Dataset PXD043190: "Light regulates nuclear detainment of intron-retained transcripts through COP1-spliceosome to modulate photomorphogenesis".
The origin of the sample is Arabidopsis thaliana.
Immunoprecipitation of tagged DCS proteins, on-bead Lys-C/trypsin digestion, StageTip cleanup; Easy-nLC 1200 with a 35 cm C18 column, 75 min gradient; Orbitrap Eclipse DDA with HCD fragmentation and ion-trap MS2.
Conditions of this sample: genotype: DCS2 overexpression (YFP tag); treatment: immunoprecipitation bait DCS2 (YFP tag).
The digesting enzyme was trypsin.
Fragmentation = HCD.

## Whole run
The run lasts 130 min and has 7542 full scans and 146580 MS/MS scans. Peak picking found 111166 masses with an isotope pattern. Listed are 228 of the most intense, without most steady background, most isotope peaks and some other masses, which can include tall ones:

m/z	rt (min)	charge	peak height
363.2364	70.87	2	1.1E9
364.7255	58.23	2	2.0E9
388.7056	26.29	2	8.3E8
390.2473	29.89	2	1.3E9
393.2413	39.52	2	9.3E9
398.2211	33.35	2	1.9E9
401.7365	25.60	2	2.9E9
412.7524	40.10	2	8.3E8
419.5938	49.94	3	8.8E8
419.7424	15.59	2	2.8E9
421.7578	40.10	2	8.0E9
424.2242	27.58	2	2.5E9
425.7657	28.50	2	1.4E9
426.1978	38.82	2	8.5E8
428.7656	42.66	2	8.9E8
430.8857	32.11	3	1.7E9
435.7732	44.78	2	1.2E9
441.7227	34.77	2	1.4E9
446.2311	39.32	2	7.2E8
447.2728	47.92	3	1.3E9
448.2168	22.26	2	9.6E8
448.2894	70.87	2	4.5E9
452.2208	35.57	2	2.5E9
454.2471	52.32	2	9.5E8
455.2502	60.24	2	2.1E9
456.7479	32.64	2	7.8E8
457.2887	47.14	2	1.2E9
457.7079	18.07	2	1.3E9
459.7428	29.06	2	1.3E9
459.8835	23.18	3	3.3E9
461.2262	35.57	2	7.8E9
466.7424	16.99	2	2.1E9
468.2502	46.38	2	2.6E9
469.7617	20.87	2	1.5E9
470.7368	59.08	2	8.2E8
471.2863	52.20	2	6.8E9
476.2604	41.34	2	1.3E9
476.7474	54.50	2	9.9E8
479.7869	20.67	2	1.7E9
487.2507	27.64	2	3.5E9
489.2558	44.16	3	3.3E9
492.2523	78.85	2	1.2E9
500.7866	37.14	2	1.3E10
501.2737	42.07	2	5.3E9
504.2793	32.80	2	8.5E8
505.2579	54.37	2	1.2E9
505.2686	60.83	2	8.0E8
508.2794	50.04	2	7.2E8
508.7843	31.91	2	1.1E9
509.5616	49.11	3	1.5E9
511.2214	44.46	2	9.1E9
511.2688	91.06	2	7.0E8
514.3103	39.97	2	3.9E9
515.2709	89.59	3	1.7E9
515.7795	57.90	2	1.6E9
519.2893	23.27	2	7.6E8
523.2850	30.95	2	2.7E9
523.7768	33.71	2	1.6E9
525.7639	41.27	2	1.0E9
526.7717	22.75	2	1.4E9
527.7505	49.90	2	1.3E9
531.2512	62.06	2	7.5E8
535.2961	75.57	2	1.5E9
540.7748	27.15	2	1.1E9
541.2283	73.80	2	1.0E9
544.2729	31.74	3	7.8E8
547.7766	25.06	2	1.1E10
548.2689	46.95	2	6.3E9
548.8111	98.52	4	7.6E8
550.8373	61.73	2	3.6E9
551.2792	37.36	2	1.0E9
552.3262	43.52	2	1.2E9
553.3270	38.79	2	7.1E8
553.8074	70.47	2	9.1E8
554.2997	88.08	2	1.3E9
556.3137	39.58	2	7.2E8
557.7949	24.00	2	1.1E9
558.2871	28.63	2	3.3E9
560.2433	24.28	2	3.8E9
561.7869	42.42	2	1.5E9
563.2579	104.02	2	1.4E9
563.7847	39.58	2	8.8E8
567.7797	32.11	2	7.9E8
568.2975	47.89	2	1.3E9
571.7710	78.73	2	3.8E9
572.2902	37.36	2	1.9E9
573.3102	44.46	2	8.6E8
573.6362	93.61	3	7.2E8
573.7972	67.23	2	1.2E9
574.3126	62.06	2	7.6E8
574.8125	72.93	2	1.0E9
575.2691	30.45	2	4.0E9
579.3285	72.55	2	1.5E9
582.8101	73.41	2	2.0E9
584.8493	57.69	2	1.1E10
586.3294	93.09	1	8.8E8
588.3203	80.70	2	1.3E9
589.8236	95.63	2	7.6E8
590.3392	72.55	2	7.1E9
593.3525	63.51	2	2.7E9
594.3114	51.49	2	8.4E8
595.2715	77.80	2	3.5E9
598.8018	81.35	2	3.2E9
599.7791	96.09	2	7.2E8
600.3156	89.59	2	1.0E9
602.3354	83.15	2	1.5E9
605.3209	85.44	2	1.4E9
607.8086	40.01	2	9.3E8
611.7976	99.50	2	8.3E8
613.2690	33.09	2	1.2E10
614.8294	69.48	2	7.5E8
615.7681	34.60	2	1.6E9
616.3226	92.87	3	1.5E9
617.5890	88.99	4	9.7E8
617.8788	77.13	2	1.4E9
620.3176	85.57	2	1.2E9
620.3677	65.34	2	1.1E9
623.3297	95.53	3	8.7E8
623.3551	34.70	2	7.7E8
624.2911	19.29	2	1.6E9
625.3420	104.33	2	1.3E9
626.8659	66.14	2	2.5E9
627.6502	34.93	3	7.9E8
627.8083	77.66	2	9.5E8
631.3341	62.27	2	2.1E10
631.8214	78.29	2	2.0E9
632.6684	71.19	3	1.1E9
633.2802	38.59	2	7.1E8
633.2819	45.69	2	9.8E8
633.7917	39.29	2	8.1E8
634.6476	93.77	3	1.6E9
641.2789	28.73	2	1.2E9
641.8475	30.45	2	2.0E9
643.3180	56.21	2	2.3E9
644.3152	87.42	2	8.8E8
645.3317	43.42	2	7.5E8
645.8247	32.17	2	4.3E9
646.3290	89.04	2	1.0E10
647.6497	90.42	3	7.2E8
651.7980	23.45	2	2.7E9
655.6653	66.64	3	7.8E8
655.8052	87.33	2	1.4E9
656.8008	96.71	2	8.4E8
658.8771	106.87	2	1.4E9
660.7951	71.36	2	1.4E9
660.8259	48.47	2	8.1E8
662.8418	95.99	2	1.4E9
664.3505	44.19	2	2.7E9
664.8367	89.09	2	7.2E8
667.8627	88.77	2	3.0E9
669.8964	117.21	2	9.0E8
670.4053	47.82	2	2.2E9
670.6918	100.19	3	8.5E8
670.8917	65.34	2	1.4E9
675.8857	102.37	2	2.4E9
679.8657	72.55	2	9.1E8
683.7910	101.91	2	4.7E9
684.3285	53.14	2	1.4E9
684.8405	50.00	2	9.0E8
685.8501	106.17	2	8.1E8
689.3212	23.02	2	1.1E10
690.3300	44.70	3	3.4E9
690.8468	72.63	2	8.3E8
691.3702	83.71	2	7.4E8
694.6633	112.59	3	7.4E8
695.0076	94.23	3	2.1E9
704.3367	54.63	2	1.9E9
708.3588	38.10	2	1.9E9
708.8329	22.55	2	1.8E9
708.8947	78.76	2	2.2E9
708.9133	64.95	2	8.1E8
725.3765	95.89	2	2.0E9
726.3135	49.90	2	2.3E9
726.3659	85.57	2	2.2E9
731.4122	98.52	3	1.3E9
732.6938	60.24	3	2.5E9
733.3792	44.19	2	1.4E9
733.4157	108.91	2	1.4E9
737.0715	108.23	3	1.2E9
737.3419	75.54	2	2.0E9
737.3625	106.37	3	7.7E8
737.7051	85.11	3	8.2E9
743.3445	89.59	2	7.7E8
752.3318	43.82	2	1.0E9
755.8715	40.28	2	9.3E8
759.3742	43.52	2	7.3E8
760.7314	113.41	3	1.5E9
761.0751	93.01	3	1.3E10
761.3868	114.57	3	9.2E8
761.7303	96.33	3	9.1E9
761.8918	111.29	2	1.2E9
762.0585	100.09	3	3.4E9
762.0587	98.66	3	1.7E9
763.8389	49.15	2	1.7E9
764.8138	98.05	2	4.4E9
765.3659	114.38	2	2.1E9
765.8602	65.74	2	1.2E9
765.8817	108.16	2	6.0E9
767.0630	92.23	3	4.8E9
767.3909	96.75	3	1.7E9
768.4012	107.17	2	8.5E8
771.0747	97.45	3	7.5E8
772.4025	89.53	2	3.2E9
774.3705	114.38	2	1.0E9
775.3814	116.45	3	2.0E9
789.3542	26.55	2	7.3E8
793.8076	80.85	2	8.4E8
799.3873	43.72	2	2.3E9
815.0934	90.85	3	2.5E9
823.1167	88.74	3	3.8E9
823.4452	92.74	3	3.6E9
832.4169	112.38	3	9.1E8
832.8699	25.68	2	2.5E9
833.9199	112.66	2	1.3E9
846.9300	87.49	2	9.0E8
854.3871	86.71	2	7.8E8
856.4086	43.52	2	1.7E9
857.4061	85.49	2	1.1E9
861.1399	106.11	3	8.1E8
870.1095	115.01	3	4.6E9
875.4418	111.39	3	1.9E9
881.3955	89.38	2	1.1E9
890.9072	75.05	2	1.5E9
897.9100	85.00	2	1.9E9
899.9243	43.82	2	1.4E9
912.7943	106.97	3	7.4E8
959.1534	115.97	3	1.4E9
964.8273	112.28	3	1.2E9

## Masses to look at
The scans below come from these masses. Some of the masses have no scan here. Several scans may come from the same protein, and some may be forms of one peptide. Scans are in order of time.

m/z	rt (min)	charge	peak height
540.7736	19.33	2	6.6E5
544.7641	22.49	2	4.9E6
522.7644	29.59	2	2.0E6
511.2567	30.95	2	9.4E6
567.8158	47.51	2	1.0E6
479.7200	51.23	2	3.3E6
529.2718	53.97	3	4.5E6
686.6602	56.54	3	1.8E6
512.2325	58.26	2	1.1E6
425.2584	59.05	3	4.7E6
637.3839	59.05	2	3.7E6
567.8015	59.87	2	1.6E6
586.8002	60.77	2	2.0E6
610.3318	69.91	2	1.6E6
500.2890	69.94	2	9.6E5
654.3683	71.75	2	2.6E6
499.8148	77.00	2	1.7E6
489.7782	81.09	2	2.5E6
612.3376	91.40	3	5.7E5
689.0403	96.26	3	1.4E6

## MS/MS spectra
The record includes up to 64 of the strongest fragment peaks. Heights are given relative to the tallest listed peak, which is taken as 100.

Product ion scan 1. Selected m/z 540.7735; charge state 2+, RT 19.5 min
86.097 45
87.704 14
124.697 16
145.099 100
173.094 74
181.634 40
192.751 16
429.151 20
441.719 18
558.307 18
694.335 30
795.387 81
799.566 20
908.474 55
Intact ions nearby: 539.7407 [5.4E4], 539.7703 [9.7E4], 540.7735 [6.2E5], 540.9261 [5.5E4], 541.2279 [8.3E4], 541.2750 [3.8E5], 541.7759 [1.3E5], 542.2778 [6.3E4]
Peptide candidates:
1. TALTETESTK	highly likely
From: Transportin MOS14 (MOS14, Q8GUL2)
Peak labels: 145.10 [a2] | 795.39 [y7] | 173.09 [b2] | 908.47 [y8] | 86.10 [imm. L/I] | 694.34 [y6]

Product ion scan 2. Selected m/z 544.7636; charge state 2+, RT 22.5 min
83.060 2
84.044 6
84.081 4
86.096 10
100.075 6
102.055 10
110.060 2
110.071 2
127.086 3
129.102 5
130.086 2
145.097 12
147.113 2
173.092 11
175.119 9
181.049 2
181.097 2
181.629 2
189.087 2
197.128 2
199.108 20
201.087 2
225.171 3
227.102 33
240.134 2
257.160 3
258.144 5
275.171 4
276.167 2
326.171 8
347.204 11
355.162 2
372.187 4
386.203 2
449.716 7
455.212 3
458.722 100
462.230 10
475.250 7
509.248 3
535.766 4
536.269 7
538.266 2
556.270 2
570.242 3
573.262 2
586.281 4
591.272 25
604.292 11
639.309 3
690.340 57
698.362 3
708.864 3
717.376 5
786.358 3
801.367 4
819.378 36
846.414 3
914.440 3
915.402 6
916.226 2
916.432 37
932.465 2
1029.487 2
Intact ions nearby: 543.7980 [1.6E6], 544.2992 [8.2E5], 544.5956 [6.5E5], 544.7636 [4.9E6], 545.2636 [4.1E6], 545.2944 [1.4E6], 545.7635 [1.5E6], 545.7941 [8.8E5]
Peptide candidates:
1. ATPEVEDATR	almost certain
From: Eukaryotic translation initiation factor 5B (AT9943_LOCUS5686, A0A7G2E3E1)
Peak labels: 458.72 [y8++] | 690.34 [y6] | 916.43 [y8] | 819.38 [y7] | 227.10 [internal-PE] | 591.27 [y5] | 199.11 [internal-TP] | 145.10 [a2] | 347.20 [y3] | 173.09 [b2] | 462.23 [y4] | 102.06 [imm. E] | 175.12 [y1] | 326.17 [internal-PEV] | 449.72 [y8-H2O++] | 84.04 [imm. E-H2O] | 801.37 [y7-H2O] | 570.24 [internal-PEVED] | 455.21 [internal-PEVE] | 509.25 [y9++] | 276.17 [y2] | 573.26 [y5-H2O] | 181.10 [internal-TP-H2O]

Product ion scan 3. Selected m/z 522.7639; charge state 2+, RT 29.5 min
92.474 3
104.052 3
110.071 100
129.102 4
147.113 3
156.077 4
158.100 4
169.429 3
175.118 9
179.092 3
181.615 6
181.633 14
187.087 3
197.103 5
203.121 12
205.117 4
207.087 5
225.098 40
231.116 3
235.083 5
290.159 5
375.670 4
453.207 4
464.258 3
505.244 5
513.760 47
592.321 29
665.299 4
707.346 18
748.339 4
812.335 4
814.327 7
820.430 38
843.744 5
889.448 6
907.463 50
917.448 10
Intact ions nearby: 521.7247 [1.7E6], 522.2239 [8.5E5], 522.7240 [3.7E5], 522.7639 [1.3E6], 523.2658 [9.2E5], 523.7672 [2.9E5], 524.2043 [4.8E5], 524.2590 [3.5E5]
Peptide candidates:
1. HSLDGAFAAR	almost certain
From: SAM-dependent MTase RsmB/NOP-type domain-containing protein (Q9LK54)
Peak labels: 110.07 [imm. H] | 907.46 [y9] | 513.76 [p-H2O++] | 225.10 [b2] | 820.43 [y8] | 592.32 [y6] | 707.35 [y7] | 175.12 [y1] | 889.45 [y9-H2O] | 197.10 [a2] | 207.09 [b2-H2O] | 453.21 [b4] | 464.26 [y4]

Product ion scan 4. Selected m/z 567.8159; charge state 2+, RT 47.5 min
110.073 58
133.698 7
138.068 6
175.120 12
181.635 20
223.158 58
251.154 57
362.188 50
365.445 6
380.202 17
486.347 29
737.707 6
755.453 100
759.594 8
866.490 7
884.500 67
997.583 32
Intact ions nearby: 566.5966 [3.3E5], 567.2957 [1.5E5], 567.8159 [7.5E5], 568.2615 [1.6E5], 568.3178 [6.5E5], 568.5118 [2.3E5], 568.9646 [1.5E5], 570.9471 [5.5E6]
Peptide candidates:
1. HLEPGDVLVR	almost certain
From: Protease Do-like 7 (DEGP7, Q8RY22)
Peak labels: 755.45 [y7] | 884.50 [y8] | 223.16 [a2] | 110.07 [imm. H] | 251.15 [b2] | 362.19 [b3-H2O] | 997.58 [y9] | 486.35 [y4] | 380.20 [b3] | 175.12 [y1] | 866.49 [y8-H2O]

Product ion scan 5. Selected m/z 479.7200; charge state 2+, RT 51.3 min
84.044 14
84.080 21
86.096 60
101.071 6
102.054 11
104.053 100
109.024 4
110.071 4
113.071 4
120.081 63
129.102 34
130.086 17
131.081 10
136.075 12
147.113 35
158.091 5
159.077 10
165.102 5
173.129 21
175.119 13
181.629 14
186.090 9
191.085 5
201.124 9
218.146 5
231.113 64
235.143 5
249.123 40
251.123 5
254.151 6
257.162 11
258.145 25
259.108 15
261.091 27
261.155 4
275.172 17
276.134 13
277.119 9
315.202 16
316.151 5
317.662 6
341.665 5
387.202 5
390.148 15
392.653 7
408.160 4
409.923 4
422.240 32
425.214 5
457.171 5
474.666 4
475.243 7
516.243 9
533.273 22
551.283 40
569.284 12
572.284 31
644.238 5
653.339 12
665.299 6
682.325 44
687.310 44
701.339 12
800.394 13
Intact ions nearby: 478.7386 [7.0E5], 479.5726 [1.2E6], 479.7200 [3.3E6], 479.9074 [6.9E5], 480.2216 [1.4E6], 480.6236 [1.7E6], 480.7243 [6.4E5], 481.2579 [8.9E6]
Peptide candidates:
1. EFMEFQK	almost certain
From: Vacuolar protein sorting-associated protein 35A (VPS35A, Q7X659)
Peak labels: 104.05 [imm. M] | 120.08 [imm. F] | 682.33 [y5] | 249.12 [a2] | 551.28 [y4] | 147.11 [y1] | 129.10 [y1-H2O] | 422.24 [y3] | 261.09 [internal-ME] | 258.15 [y2-NH3] | 533.27 [y4-H2O] | 84.08 [imm. K-NH3] | 130.09 [y1-NH3] | 275.17 [y2] | 259.11 [b2-H2O] | 390.15 [b3-H2O] | 84.04 [imm. E-H2O] | 276.13 [internal-FQ] | 257.16 [y2-H2O] | 102.05 [a1] | 277.12 [b2] | 665.30 [y5-NH3] | 101.07 [imm. Q] | 341.67 [y5++] | 408.16 [b3]

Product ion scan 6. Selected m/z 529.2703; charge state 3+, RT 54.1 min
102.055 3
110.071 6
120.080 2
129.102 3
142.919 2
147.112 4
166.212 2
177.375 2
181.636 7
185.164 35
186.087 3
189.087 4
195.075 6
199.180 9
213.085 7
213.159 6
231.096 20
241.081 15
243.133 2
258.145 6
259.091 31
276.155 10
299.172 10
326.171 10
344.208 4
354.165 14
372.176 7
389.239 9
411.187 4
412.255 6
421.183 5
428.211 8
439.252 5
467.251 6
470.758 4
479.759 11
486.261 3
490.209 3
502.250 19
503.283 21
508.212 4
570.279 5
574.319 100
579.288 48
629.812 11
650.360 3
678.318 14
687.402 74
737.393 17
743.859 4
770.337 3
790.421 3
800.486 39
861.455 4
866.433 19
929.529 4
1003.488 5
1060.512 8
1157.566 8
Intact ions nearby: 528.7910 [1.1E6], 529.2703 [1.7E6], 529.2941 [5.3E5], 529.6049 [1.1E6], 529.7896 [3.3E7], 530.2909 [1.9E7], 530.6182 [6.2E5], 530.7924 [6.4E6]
Peptide candidates:
1. VIDTPGHESFTNLR	almost certain
From: Eukaryotic translation initiation factor 5B (AT9943_LOCUS5686, A0A7G2E3E1)
Peak labels: 579.29 [y10++] | 185.16 [a2] | 866.43 [y7] | 502.25 [y8++] | 737.39 [y6] | 678.32 [y12-H2O++] | 629.81 [y11++] | 1060.51 [y9] | 1157.57 [y10] | 110.07 [imm. H] | 213.16 [b2] | 570.28 [y10-H2O++] | 1003.49 [y8] | 421.18 [internal-PGHE] | 743.86 [y13++] | 508.21 [internal-PGHES] | 650.36 [y5] | 102.06 [imm. E] | 486.26 [y4-NH3] | 120.08 [imm. F]

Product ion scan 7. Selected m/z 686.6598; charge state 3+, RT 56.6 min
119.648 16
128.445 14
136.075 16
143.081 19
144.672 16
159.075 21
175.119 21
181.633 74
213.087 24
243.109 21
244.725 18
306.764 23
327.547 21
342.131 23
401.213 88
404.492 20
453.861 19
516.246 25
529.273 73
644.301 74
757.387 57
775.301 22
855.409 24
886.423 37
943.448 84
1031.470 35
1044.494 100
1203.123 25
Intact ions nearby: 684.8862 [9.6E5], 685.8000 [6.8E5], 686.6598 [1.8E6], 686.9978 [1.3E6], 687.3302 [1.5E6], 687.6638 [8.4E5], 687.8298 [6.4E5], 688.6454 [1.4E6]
Peptide candidates:
1. AANGASALETQTGELDQPER	highly likely
From: Sucrose transport protein SUC2 (SUC2, Q39231)
Peak labels: 1044.49 [y9] | 401.21 [y3] | 943.45 [y8] | 644.30 [y5] | 529.27 [y4] | 757.39 [y6] | 886.42 [b10] | 175.12 [y1] | 243.11 [internal-ANG] | 159.08 [internal-AS] | 143.08 [b2]

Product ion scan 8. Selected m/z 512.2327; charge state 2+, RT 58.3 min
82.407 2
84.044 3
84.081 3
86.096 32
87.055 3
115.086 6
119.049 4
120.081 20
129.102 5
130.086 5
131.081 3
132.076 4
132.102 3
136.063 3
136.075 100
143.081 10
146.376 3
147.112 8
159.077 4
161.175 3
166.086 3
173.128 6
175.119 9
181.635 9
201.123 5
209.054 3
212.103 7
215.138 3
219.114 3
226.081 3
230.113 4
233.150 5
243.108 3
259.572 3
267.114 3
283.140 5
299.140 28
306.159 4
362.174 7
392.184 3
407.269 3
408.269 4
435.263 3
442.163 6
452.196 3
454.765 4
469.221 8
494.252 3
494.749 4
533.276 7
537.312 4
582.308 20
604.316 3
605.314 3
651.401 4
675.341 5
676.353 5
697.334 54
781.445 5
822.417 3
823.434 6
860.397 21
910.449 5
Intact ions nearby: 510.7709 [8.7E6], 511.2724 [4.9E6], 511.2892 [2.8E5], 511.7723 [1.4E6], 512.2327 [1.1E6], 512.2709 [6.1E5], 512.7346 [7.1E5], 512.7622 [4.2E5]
Peptide candidates:
1. YYDLYMR	almost certain
From: Vacuolar protein sorting-associated protein 35A (VPS35A, Q7X659) (or a close relative)
Peak labels: 136.08 [imm. Y] | 697.33 [y5] | 86.10 [imm. L/I] | 299.14 [a2] | 860.40 [y6] | 582.31 [y4] | 175.12 [y1] | 469.22 [y3] | 442.16 [b3] | 283.14 [y4-NH3++] | 306.16 [y2] | 392.18 [internal-YDL] | 452.20 [y3-NH3]

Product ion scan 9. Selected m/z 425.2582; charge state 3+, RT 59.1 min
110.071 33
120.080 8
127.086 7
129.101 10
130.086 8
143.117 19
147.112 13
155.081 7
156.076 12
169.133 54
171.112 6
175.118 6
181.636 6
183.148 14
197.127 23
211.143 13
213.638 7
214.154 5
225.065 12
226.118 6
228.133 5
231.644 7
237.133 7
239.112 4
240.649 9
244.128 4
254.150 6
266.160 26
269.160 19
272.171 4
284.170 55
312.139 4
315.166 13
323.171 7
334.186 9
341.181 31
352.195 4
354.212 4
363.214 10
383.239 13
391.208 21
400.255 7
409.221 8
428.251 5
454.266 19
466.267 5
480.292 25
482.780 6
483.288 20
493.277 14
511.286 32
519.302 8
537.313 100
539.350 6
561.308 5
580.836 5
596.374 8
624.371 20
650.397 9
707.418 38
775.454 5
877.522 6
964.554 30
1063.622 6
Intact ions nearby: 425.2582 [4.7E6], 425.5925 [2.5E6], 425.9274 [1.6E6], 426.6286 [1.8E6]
Peptide candidates:
1. IPVSGIGIGPVHK	almost certain
From: Eukaryotic translation initiation factor 5B (AT9943_LOCUS5686, A0A7G2E3E1)
Peak labels: 537.31 [y5] | 284.17 [y2] | 169.13 [internal-PV-CO] | 707.42 [y7] | 110.07 [imm. H] | 511.29 [internal-PVSGIG] | 341.18 [internal-PVSG] | 964.55 [y10] | 266.16 [y2-H2O] | 480.29 [y4] | 197.13 [internal-PV] | 391.21 [internal-GPVH] | 624.37 [b7] | 454.27 [b5] | 269.16 [y5++] | 143.12 [internal-GI-CO] | 183.15 [a2] | 383.24 [y3] | 147.11 [y1] | 211.14 [b2] | 315.17 [internal-SGIG] | 129.10 [y1-H2O] | 650.40 [y6] | 240.65 [y4++] | 334.19 [internal-PVH] | 130.09 [y1-NH3] | 596.37 [a7] | 127.09 [internal-GP-CO] | 237.13 [internal-VH] | 155.08 [internal-GP] | 1063.62 [y11] | 877.52 [y9] | 226.12 [internal-VSG-H2O] | 482.78 [y10++] | 171.11 [internal-GI] | 254.15 [internal-GPV] | 580.84 [y12++] | 228.13 [internal-GIG] | 354.21 [y7++] | 244.13 [internal-VSG]

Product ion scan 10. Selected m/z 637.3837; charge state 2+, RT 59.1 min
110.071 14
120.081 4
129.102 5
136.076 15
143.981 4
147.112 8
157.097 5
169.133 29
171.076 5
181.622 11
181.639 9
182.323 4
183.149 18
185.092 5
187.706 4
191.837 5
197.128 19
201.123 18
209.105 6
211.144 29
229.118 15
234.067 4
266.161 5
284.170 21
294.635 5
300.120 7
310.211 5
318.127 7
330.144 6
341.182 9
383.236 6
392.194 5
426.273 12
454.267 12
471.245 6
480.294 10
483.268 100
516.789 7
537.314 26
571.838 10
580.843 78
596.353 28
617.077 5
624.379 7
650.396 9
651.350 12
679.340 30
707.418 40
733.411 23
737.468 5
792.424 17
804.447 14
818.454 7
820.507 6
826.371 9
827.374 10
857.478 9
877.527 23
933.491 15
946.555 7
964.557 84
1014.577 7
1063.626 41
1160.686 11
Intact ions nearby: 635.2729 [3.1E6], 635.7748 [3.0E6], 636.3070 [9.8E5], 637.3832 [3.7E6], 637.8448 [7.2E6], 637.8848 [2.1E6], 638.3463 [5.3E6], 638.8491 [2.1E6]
The same neutral mass as scan 9, at another charge and at about the same time. The peaks in common include that scan's y4, y5, y6, y7, y9, y10, y11 and y12++.
Peptide candidates:
1. IPVSGIGIGPVHK	almost certain
From: Eukaryotic translation initiation factor 5B (AT9943_LOCUS5686, A0A7G2E3E1)
Peak labels: 964.56 [y10] | 580.84 [y12++] | 1063.63 [y11] | 707.42 [y7] | 211.14 [b2] | 169.13 [internal-PV-CO] | 537.31 [y5] | 877.53 [y9] | 284.17 [y2] | 197.13 [internal-PV] | 183.15 [a2] | 110.07 [imm. H] | 426.27 [a5] | 454.27 [b5] | 1160.69 [y12] | 571.84 [y12-H2O++] | 480.29 [y4] | 341.18 [internal-PVSG] | 650.40 [y6] | 147.11 [y1] | 946.56 [y10-H2O] | 624.38 [b7] | 820.51 [y8] | 383.24 [y3] | 310.21 [b3] | 266.16 [y2-H2O] | 737.47 [b8] | 129.10 [y1-H2O]
Likely interfering peptide: DLLEAHIPPGGR [z=2] - 229.12 [b2] | 471.25 [b4] | 483.27 [y5] | 596.35 [y6] | 679.34 [b6] | 733.41 [y7] | 792.42 [b7] | 804.45 [y8] | 933.49 [y9]

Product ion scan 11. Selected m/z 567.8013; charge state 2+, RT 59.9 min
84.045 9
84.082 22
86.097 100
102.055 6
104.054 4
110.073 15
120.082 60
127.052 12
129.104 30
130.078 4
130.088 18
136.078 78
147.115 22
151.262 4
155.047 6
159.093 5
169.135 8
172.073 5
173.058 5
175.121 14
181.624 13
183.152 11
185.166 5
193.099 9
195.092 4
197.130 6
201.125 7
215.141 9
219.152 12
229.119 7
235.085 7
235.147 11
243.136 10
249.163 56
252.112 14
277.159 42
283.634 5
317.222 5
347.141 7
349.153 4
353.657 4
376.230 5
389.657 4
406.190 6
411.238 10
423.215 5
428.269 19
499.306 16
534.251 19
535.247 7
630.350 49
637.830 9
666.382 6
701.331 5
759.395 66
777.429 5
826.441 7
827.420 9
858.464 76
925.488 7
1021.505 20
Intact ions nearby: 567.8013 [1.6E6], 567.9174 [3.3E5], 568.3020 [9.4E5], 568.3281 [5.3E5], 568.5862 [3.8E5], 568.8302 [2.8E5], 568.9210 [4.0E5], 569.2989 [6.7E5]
Peptide candidates:
1. IYVEMAPGVR	almost certain
From: Probable N-acetyl-gamma-glutamyl-phosphate reductase, chloroplastic (At2g19940, Q93Z70)
Peak labels: 86.10 [imm. L/I] | 136.08 [imm. Y] | 858.46 [y8] | 759.40 [y7] | 249.16 [a2] | 630.35 [y6] | 277.16 [b2] | 428.27 [y4] | 499.31 [y5] | 175.12 [y1] | 411.24 [y4-NH3] | 84.05 [imm. E-H2O] | 102.06 [imm. E] | 376.23 [b3] | 104.05 [imm. M]

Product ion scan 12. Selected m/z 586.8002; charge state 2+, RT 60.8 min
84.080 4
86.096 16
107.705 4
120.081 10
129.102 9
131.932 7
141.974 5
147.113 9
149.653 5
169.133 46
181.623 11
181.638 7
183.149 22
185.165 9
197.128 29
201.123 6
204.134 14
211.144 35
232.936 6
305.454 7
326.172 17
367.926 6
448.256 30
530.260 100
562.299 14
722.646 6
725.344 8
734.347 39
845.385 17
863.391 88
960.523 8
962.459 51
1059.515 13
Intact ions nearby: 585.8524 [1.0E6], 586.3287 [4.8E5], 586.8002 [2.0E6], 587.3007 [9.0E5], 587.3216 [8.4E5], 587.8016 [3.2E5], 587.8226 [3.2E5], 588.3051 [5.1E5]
Peptide candidates:
1. LPVEGDNPFGK	almost certain
From: Vacuolar protein sorting-associated protein 35A (VPS35A, Q7X659)
Peak labels: 530.26 [y10++] | 863.39 [y8] | 962.46 [y9] | 169.13 [internal-PV-CO] | 734.35 [y7] | 211.14 [b2] | 448.26 [y4] | 197.13 [internal-PV] | 183.15 [a2] | 326.17 [internal-PVE] | 845.39 [y8-H2O] | 86.10 [imm. L/I] | 204.13 [y2] | 562.30 [y5] | 1059.52 [y10] | 120.08 [imm. F] | 129.10 [y1-H2O] | 147.11 [y1] | 725.34 [b7] | 84.08 [imm. K-NH3]

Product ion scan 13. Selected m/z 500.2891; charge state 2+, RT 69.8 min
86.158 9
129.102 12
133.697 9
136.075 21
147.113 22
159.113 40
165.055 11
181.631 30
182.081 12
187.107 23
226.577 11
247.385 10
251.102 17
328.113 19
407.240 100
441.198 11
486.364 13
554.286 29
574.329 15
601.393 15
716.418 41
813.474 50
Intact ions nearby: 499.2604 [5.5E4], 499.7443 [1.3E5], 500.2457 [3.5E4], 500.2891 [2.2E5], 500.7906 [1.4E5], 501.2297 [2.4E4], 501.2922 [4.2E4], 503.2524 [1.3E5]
Peptide candidates:
1. VSPDDILLK	almost certain
From: NADH-cytochrome b5 reductase-like protein (CBR2, P83291)
Peak labels: 407.24 [y7++] | 813.47 [y7] | 716.42 [y6] | 159.11 [a2] | 187.11 [b2] | 147.11 [y1] | 328.11 [internal-PDD] | 601.39 [y5] | 486.36 [y4] | 129.10 [y1-H2O] | 441.20 [internal-PDDI]

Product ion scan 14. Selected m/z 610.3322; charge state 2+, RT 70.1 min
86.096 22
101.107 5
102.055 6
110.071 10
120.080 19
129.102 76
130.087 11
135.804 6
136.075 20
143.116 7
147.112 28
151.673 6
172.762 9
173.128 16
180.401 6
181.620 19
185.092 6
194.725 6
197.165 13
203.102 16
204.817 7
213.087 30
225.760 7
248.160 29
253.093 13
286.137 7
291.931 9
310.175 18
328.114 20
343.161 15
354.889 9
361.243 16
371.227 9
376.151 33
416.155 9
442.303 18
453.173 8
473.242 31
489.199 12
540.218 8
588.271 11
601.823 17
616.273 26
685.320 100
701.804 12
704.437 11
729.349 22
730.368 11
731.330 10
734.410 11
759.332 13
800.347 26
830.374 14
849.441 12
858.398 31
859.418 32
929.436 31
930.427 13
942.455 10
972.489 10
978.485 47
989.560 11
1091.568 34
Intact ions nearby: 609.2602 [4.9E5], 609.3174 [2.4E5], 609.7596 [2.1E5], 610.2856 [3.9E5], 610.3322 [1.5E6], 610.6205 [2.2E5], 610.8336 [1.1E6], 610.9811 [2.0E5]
Peptide candidates:
1. KLEDMLELTK	almost certain
From: SAM-dependent MTase RsmB/NOP-type domain-containing protein (Q9LK54)
Peak labels: 129.10 [y1-H2O] | 978.49 [y8] | 1091.57 [y9] | 859.42 [b7] | 248.16 [y2] | 147.11 [y1] | 86.10 [imm. L/I] | 601.82 [p-NH3++] | 361.24 [y3] | 489.20 [internal-LEDM] | 849.44 [y7] | 734.41 [y6] | 730.37 [b6] | 130.09 [y1-NH3] | 972.49 [b8] | 371.23 [b3] | 102.06 [imm. E] | 101.11 [a1]
Likely interfering peptide: VTYHDIEAVDPDYYK [z=3] - 310.18 [y2] | 616.27 [b5] | 685.32 [y5] | 729.35 [b6] | 800.35 [y6] | 858.40 [b7] | 929.44 [b8]

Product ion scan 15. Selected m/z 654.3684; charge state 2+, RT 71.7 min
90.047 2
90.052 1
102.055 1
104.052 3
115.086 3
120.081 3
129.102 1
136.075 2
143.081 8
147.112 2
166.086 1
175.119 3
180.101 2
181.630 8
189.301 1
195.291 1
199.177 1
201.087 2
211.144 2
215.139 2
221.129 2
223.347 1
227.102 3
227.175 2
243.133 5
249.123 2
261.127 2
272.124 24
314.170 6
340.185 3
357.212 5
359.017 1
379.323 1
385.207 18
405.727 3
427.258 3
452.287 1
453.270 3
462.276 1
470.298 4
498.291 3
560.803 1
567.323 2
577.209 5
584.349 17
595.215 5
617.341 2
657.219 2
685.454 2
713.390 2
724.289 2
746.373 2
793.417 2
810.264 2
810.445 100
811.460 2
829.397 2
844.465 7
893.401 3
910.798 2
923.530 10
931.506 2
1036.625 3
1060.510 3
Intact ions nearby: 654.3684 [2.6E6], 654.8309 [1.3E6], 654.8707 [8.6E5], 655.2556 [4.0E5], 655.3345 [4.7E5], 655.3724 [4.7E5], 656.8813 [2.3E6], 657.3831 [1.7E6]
Peptide candidates:
1. AAELLPEPALQR	almost certain
From: Protease Do-like 7 (DEGP7, Q8RY22)
Peak labels: 810.45 [y7] | 272.12 [b3] | 385.21 [b4] | 584.35 [y5] | 923.53 [y8] | 143.08 [b2] | 314.17 [internal-AEL] | 357.21 [a4] | 243.13 [internal-EL] | 470.30 [a5] | 498.29 [b5] | 175.12 [y1] | 340.19 [internal-LPE] | 427.26 [internal-AELL] | 453.27 [internal-ELLP] | 227.10 [internal-PE] | 115.09 [a2] | 405.73 [y7++] | 201.09 [internal-AE] | 793.42 [y7-NH3] | 215.14 [internal-EL-CO] | 567.32 [y5-NH3] | 211.14 [internal-LP] | 713.39 [y6] | 227.18 [internal-LL] | 102.06 [imm. E]

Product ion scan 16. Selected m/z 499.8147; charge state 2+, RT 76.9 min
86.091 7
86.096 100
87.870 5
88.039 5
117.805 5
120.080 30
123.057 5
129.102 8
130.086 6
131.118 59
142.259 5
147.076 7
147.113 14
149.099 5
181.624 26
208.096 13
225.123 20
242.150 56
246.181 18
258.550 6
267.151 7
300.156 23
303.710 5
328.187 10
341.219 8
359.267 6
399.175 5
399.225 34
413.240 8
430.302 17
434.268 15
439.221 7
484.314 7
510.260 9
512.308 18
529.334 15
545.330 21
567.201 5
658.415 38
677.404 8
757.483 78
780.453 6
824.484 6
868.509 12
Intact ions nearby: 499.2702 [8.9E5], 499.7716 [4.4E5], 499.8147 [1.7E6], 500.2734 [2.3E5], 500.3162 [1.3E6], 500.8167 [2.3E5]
Peptide candidates:
1. LQVIDAIVK	almost certain
From: NADH-cytochrome b5 reductase-like protein (CBR2, P83291)
Peak labels: 86.10 [imm. L/I] | 757.48 [y7] | 242.15 [b2] | 658.42 [y6] | 399.23 [internal-VIDA] | 300.16 [internal-IDA] | 545.33 [y5] | 225.12 [b2-NH3] | 246.18 [y2] | 430.30 [y4] | 434.27 [y8-H2O++] | 147.11 [y1] | 868.51 [y8-NH3] | 328.19 [internal-VID] | 413.24 [internal-IDAI] | 129.10 [y1-H2O] | 341.22 [b3] | 359.27 [y3] | 130.09 [y1-NH3] | 88.04 [imm. D]

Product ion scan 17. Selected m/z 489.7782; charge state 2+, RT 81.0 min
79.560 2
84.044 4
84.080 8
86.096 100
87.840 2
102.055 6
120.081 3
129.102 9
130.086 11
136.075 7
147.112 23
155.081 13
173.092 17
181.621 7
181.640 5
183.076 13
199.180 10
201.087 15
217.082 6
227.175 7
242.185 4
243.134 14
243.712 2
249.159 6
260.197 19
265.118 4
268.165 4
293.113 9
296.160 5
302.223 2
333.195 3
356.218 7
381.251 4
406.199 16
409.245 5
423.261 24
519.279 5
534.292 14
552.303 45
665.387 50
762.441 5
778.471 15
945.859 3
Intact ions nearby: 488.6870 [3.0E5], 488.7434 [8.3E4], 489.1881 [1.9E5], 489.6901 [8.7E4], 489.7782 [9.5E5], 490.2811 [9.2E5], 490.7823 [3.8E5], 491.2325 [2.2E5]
Peptide candidates:
1. EALLEYLK	almost certain
From: Eukaryotic translation initiation factor 5B (AT9943_LOCUS5686, A0A7G2E3E1)
Peak labels: 86.10 [imm. L/I] | 665.39 [y5] | 552.30 [y4] | 423.26 [y3] | 147.11 [y1] | 260.20 [y2] | 173.09 [a2] | 406.20 [internal-LEY] | 201.09 [b2] | 778.47 [y6] | 534.29 [y4-H2O] | 243.13 [internal-LE] | 183.08 [b2-H2O] | 130.09 [y1-NH3] | 199.18 [internal-LL-CO] | 293.11 [internal-EY] | 129.10 [y1-H2O] | 84.08 [imm. K-NH3] | 136.08 [imm. Y] | 356.22 [internal-LLE] | 227.18 [internal-LL] | 102.06 [a1] | 409.25 [b4-H2O] | 296.16 [b3-H2O] | 519.28 [internal-LLEY] | 265.12 [internal-EY-CO] | 84.04 [imm. E-H2O] | 242.19 [y2-H2O] | 333.20 [y5++]

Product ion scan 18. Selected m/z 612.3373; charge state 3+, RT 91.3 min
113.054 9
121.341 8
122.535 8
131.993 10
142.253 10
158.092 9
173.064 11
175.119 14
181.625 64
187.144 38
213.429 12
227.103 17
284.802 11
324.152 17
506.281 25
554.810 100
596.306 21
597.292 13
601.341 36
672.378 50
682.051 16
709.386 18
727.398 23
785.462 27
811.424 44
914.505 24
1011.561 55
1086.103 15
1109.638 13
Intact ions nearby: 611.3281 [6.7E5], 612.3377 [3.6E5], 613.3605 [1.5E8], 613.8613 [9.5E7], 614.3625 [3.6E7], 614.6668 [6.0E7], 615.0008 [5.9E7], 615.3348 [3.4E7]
Peptide candidates:
1. PSLQTSLPPELANNVVR	highly likely
From: Complex 1 LYR protein domain-containing protein (Q9LUU1)
Peak labels: 554.81 [y10++] | 1011.56 [y9] | 672.38 [y6] | 601.34 [y5] | 785.46 [y7] | 506.28 [y9++] | 914.51 [y8] | 727.40 [b7] | 596.31 [b6-H2O] | 709.39 [b7-H2O] | 227.10 [internal-PE] | 175.12 [y1] | 597.29 [b6-NH3] | 158.09 [y1-NH3]

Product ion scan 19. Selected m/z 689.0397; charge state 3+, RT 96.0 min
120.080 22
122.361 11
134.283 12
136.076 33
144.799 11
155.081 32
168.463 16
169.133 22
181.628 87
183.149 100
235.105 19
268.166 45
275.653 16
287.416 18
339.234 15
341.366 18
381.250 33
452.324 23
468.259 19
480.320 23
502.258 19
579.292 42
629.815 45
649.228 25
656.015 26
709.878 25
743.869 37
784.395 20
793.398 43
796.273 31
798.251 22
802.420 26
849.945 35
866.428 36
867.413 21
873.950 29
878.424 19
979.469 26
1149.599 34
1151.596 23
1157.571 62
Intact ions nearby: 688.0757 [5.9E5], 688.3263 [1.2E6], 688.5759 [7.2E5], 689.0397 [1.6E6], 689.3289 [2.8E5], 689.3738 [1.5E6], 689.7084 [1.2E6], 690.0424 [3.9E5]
Against scan 6, the neutral mass is about 479.31 Da heavier. Shared peaks include scan 6's y7, y8++, y10, y10++, y11++ and y13++.
Peptide candidates:
1. VPGLLVIDTPGHESFTNLR	highly likely
2. VPGILVIDTPGHESFTNLR	less likely
From: Eukaryotic translation initiation factor 5B (AT9943_LOCUS5686, A0A7G2E3E1)
Peak labels (best match): 1157.57 [y10] | 629.82 [y11++] | 268.17 [internal-PGL] | 793.40 [y14++] | 579.29 [y10++] | 743.87 [y13++] | 866.43 [y7] | 849.95 [y15++] | 381.25 [internal-PGLL] | 656.02 [y18+++] | 480.32 [b5] | 452.32 [a5] | 120.08 [imm. F] | 169.13 [a2] | 784.40 [y14-H2O++] | 502.26 [y8++]

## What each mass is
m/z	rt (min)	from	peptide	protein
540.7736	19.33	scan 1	TALTETESTK	MOS14
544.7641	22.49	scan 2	ATPEVEDATR	Eukaryotic translation initiation factor 5B (A0A7G2E3E1)
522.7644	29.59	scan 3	HSLDGAFAAR	SAM-dependent MTase RsmB/NOP-type domain-containing protein (Q9LK54)
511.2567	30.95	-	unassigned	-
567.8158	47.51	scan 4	HLEPGDVLVR	DEGP7
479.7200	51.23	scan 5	EFMEFQK	VPS35A
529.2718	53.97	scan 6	VIDTPGHESFTNLR	Eukaryotic translation initiation factor 5B (A0A7G2E3E1)
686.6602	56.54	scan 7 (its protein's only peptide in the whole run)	AANGASALETQTGELDQPER	SUC2 (rests on one peptide)
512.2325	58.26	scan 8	YYDLYMR	VPS35A (or a close relative)
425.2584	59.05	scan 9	IPVSGIGIGPVHK	Eukaryotic translation initiation factor 5B (A0A7G2E3E1)
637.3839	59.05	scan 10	IPVSGIGIGPVHK	Eukaryotic translation initiation factor 5B (A0A7G2E3E1)
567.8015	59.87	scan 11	IYVEMAPGVR	At2g19940
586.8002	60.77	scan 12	LPVEGDNPFGK	VPS35A
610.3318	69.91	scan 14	KLEDMLELTK	SAM-dependent MTase RsmB/NOP-type domain-containing protein (Q9LK54)
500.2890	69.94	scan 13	VSPDDILLK	CBR2
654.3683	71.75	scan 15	AAELLPEPALQR	DEGP7
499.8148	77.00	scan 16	LQVIDAIVK	CBR2
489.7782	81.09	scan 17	EALLEYLK	Eukaryotic translation initiation factor 5B (A0A7G2E3E1)
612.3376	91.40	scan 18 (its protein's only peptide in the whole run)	PSLQTSLPPELANNVVR	Complex 1 LYR protein domain-containing protein (Q9LUU1) (rests on one peptide)
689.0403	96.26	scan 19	VPGLLVIDTPGHESFTNLR	Eukaryotic translation initiation factor 5B (A0A7G2E3E1)

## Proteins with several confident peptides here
- Scans 2, 6, 9, 10, 17 and 19: 5 peptides of Eukaryotic translation initiation factor 5B (AT9943_LOCUS5686, A0A7G2E3E1). These scans cover residues 665-674, 767-785, 1064-1071 and 1077-1089 of its 1311 residues.
- Scans 3 and 14: 2 peptides of SAM-dependent MTase RsmB/NOP-type domain-containing protein (Q9LK54). These scans cover residues 436-445 and 517-526 of its 531 residues.
- Scans 4 and 15: 2 peptides of Protease Do-like 7 (DEGP7, Q8RY22). These scans cover residues 318-327 and 716-727 of its 1097 residues.
- Scans 5, 8 and 12: 3 peptides of Vacuolar protein sorting-associated protein 35A (VPS35A, Q7X659). These scans cover residues 60-66, 537-547 and 766-772 of its 787 residues. 1 of the peptides could also come from a close relative.
- Scans 13 and 16: 2 peptides of NADH-cytochrome b5 reductase-like protein (CBR2, P83291). These scans cover residues 204-212 and 227-235 of its 328 residues.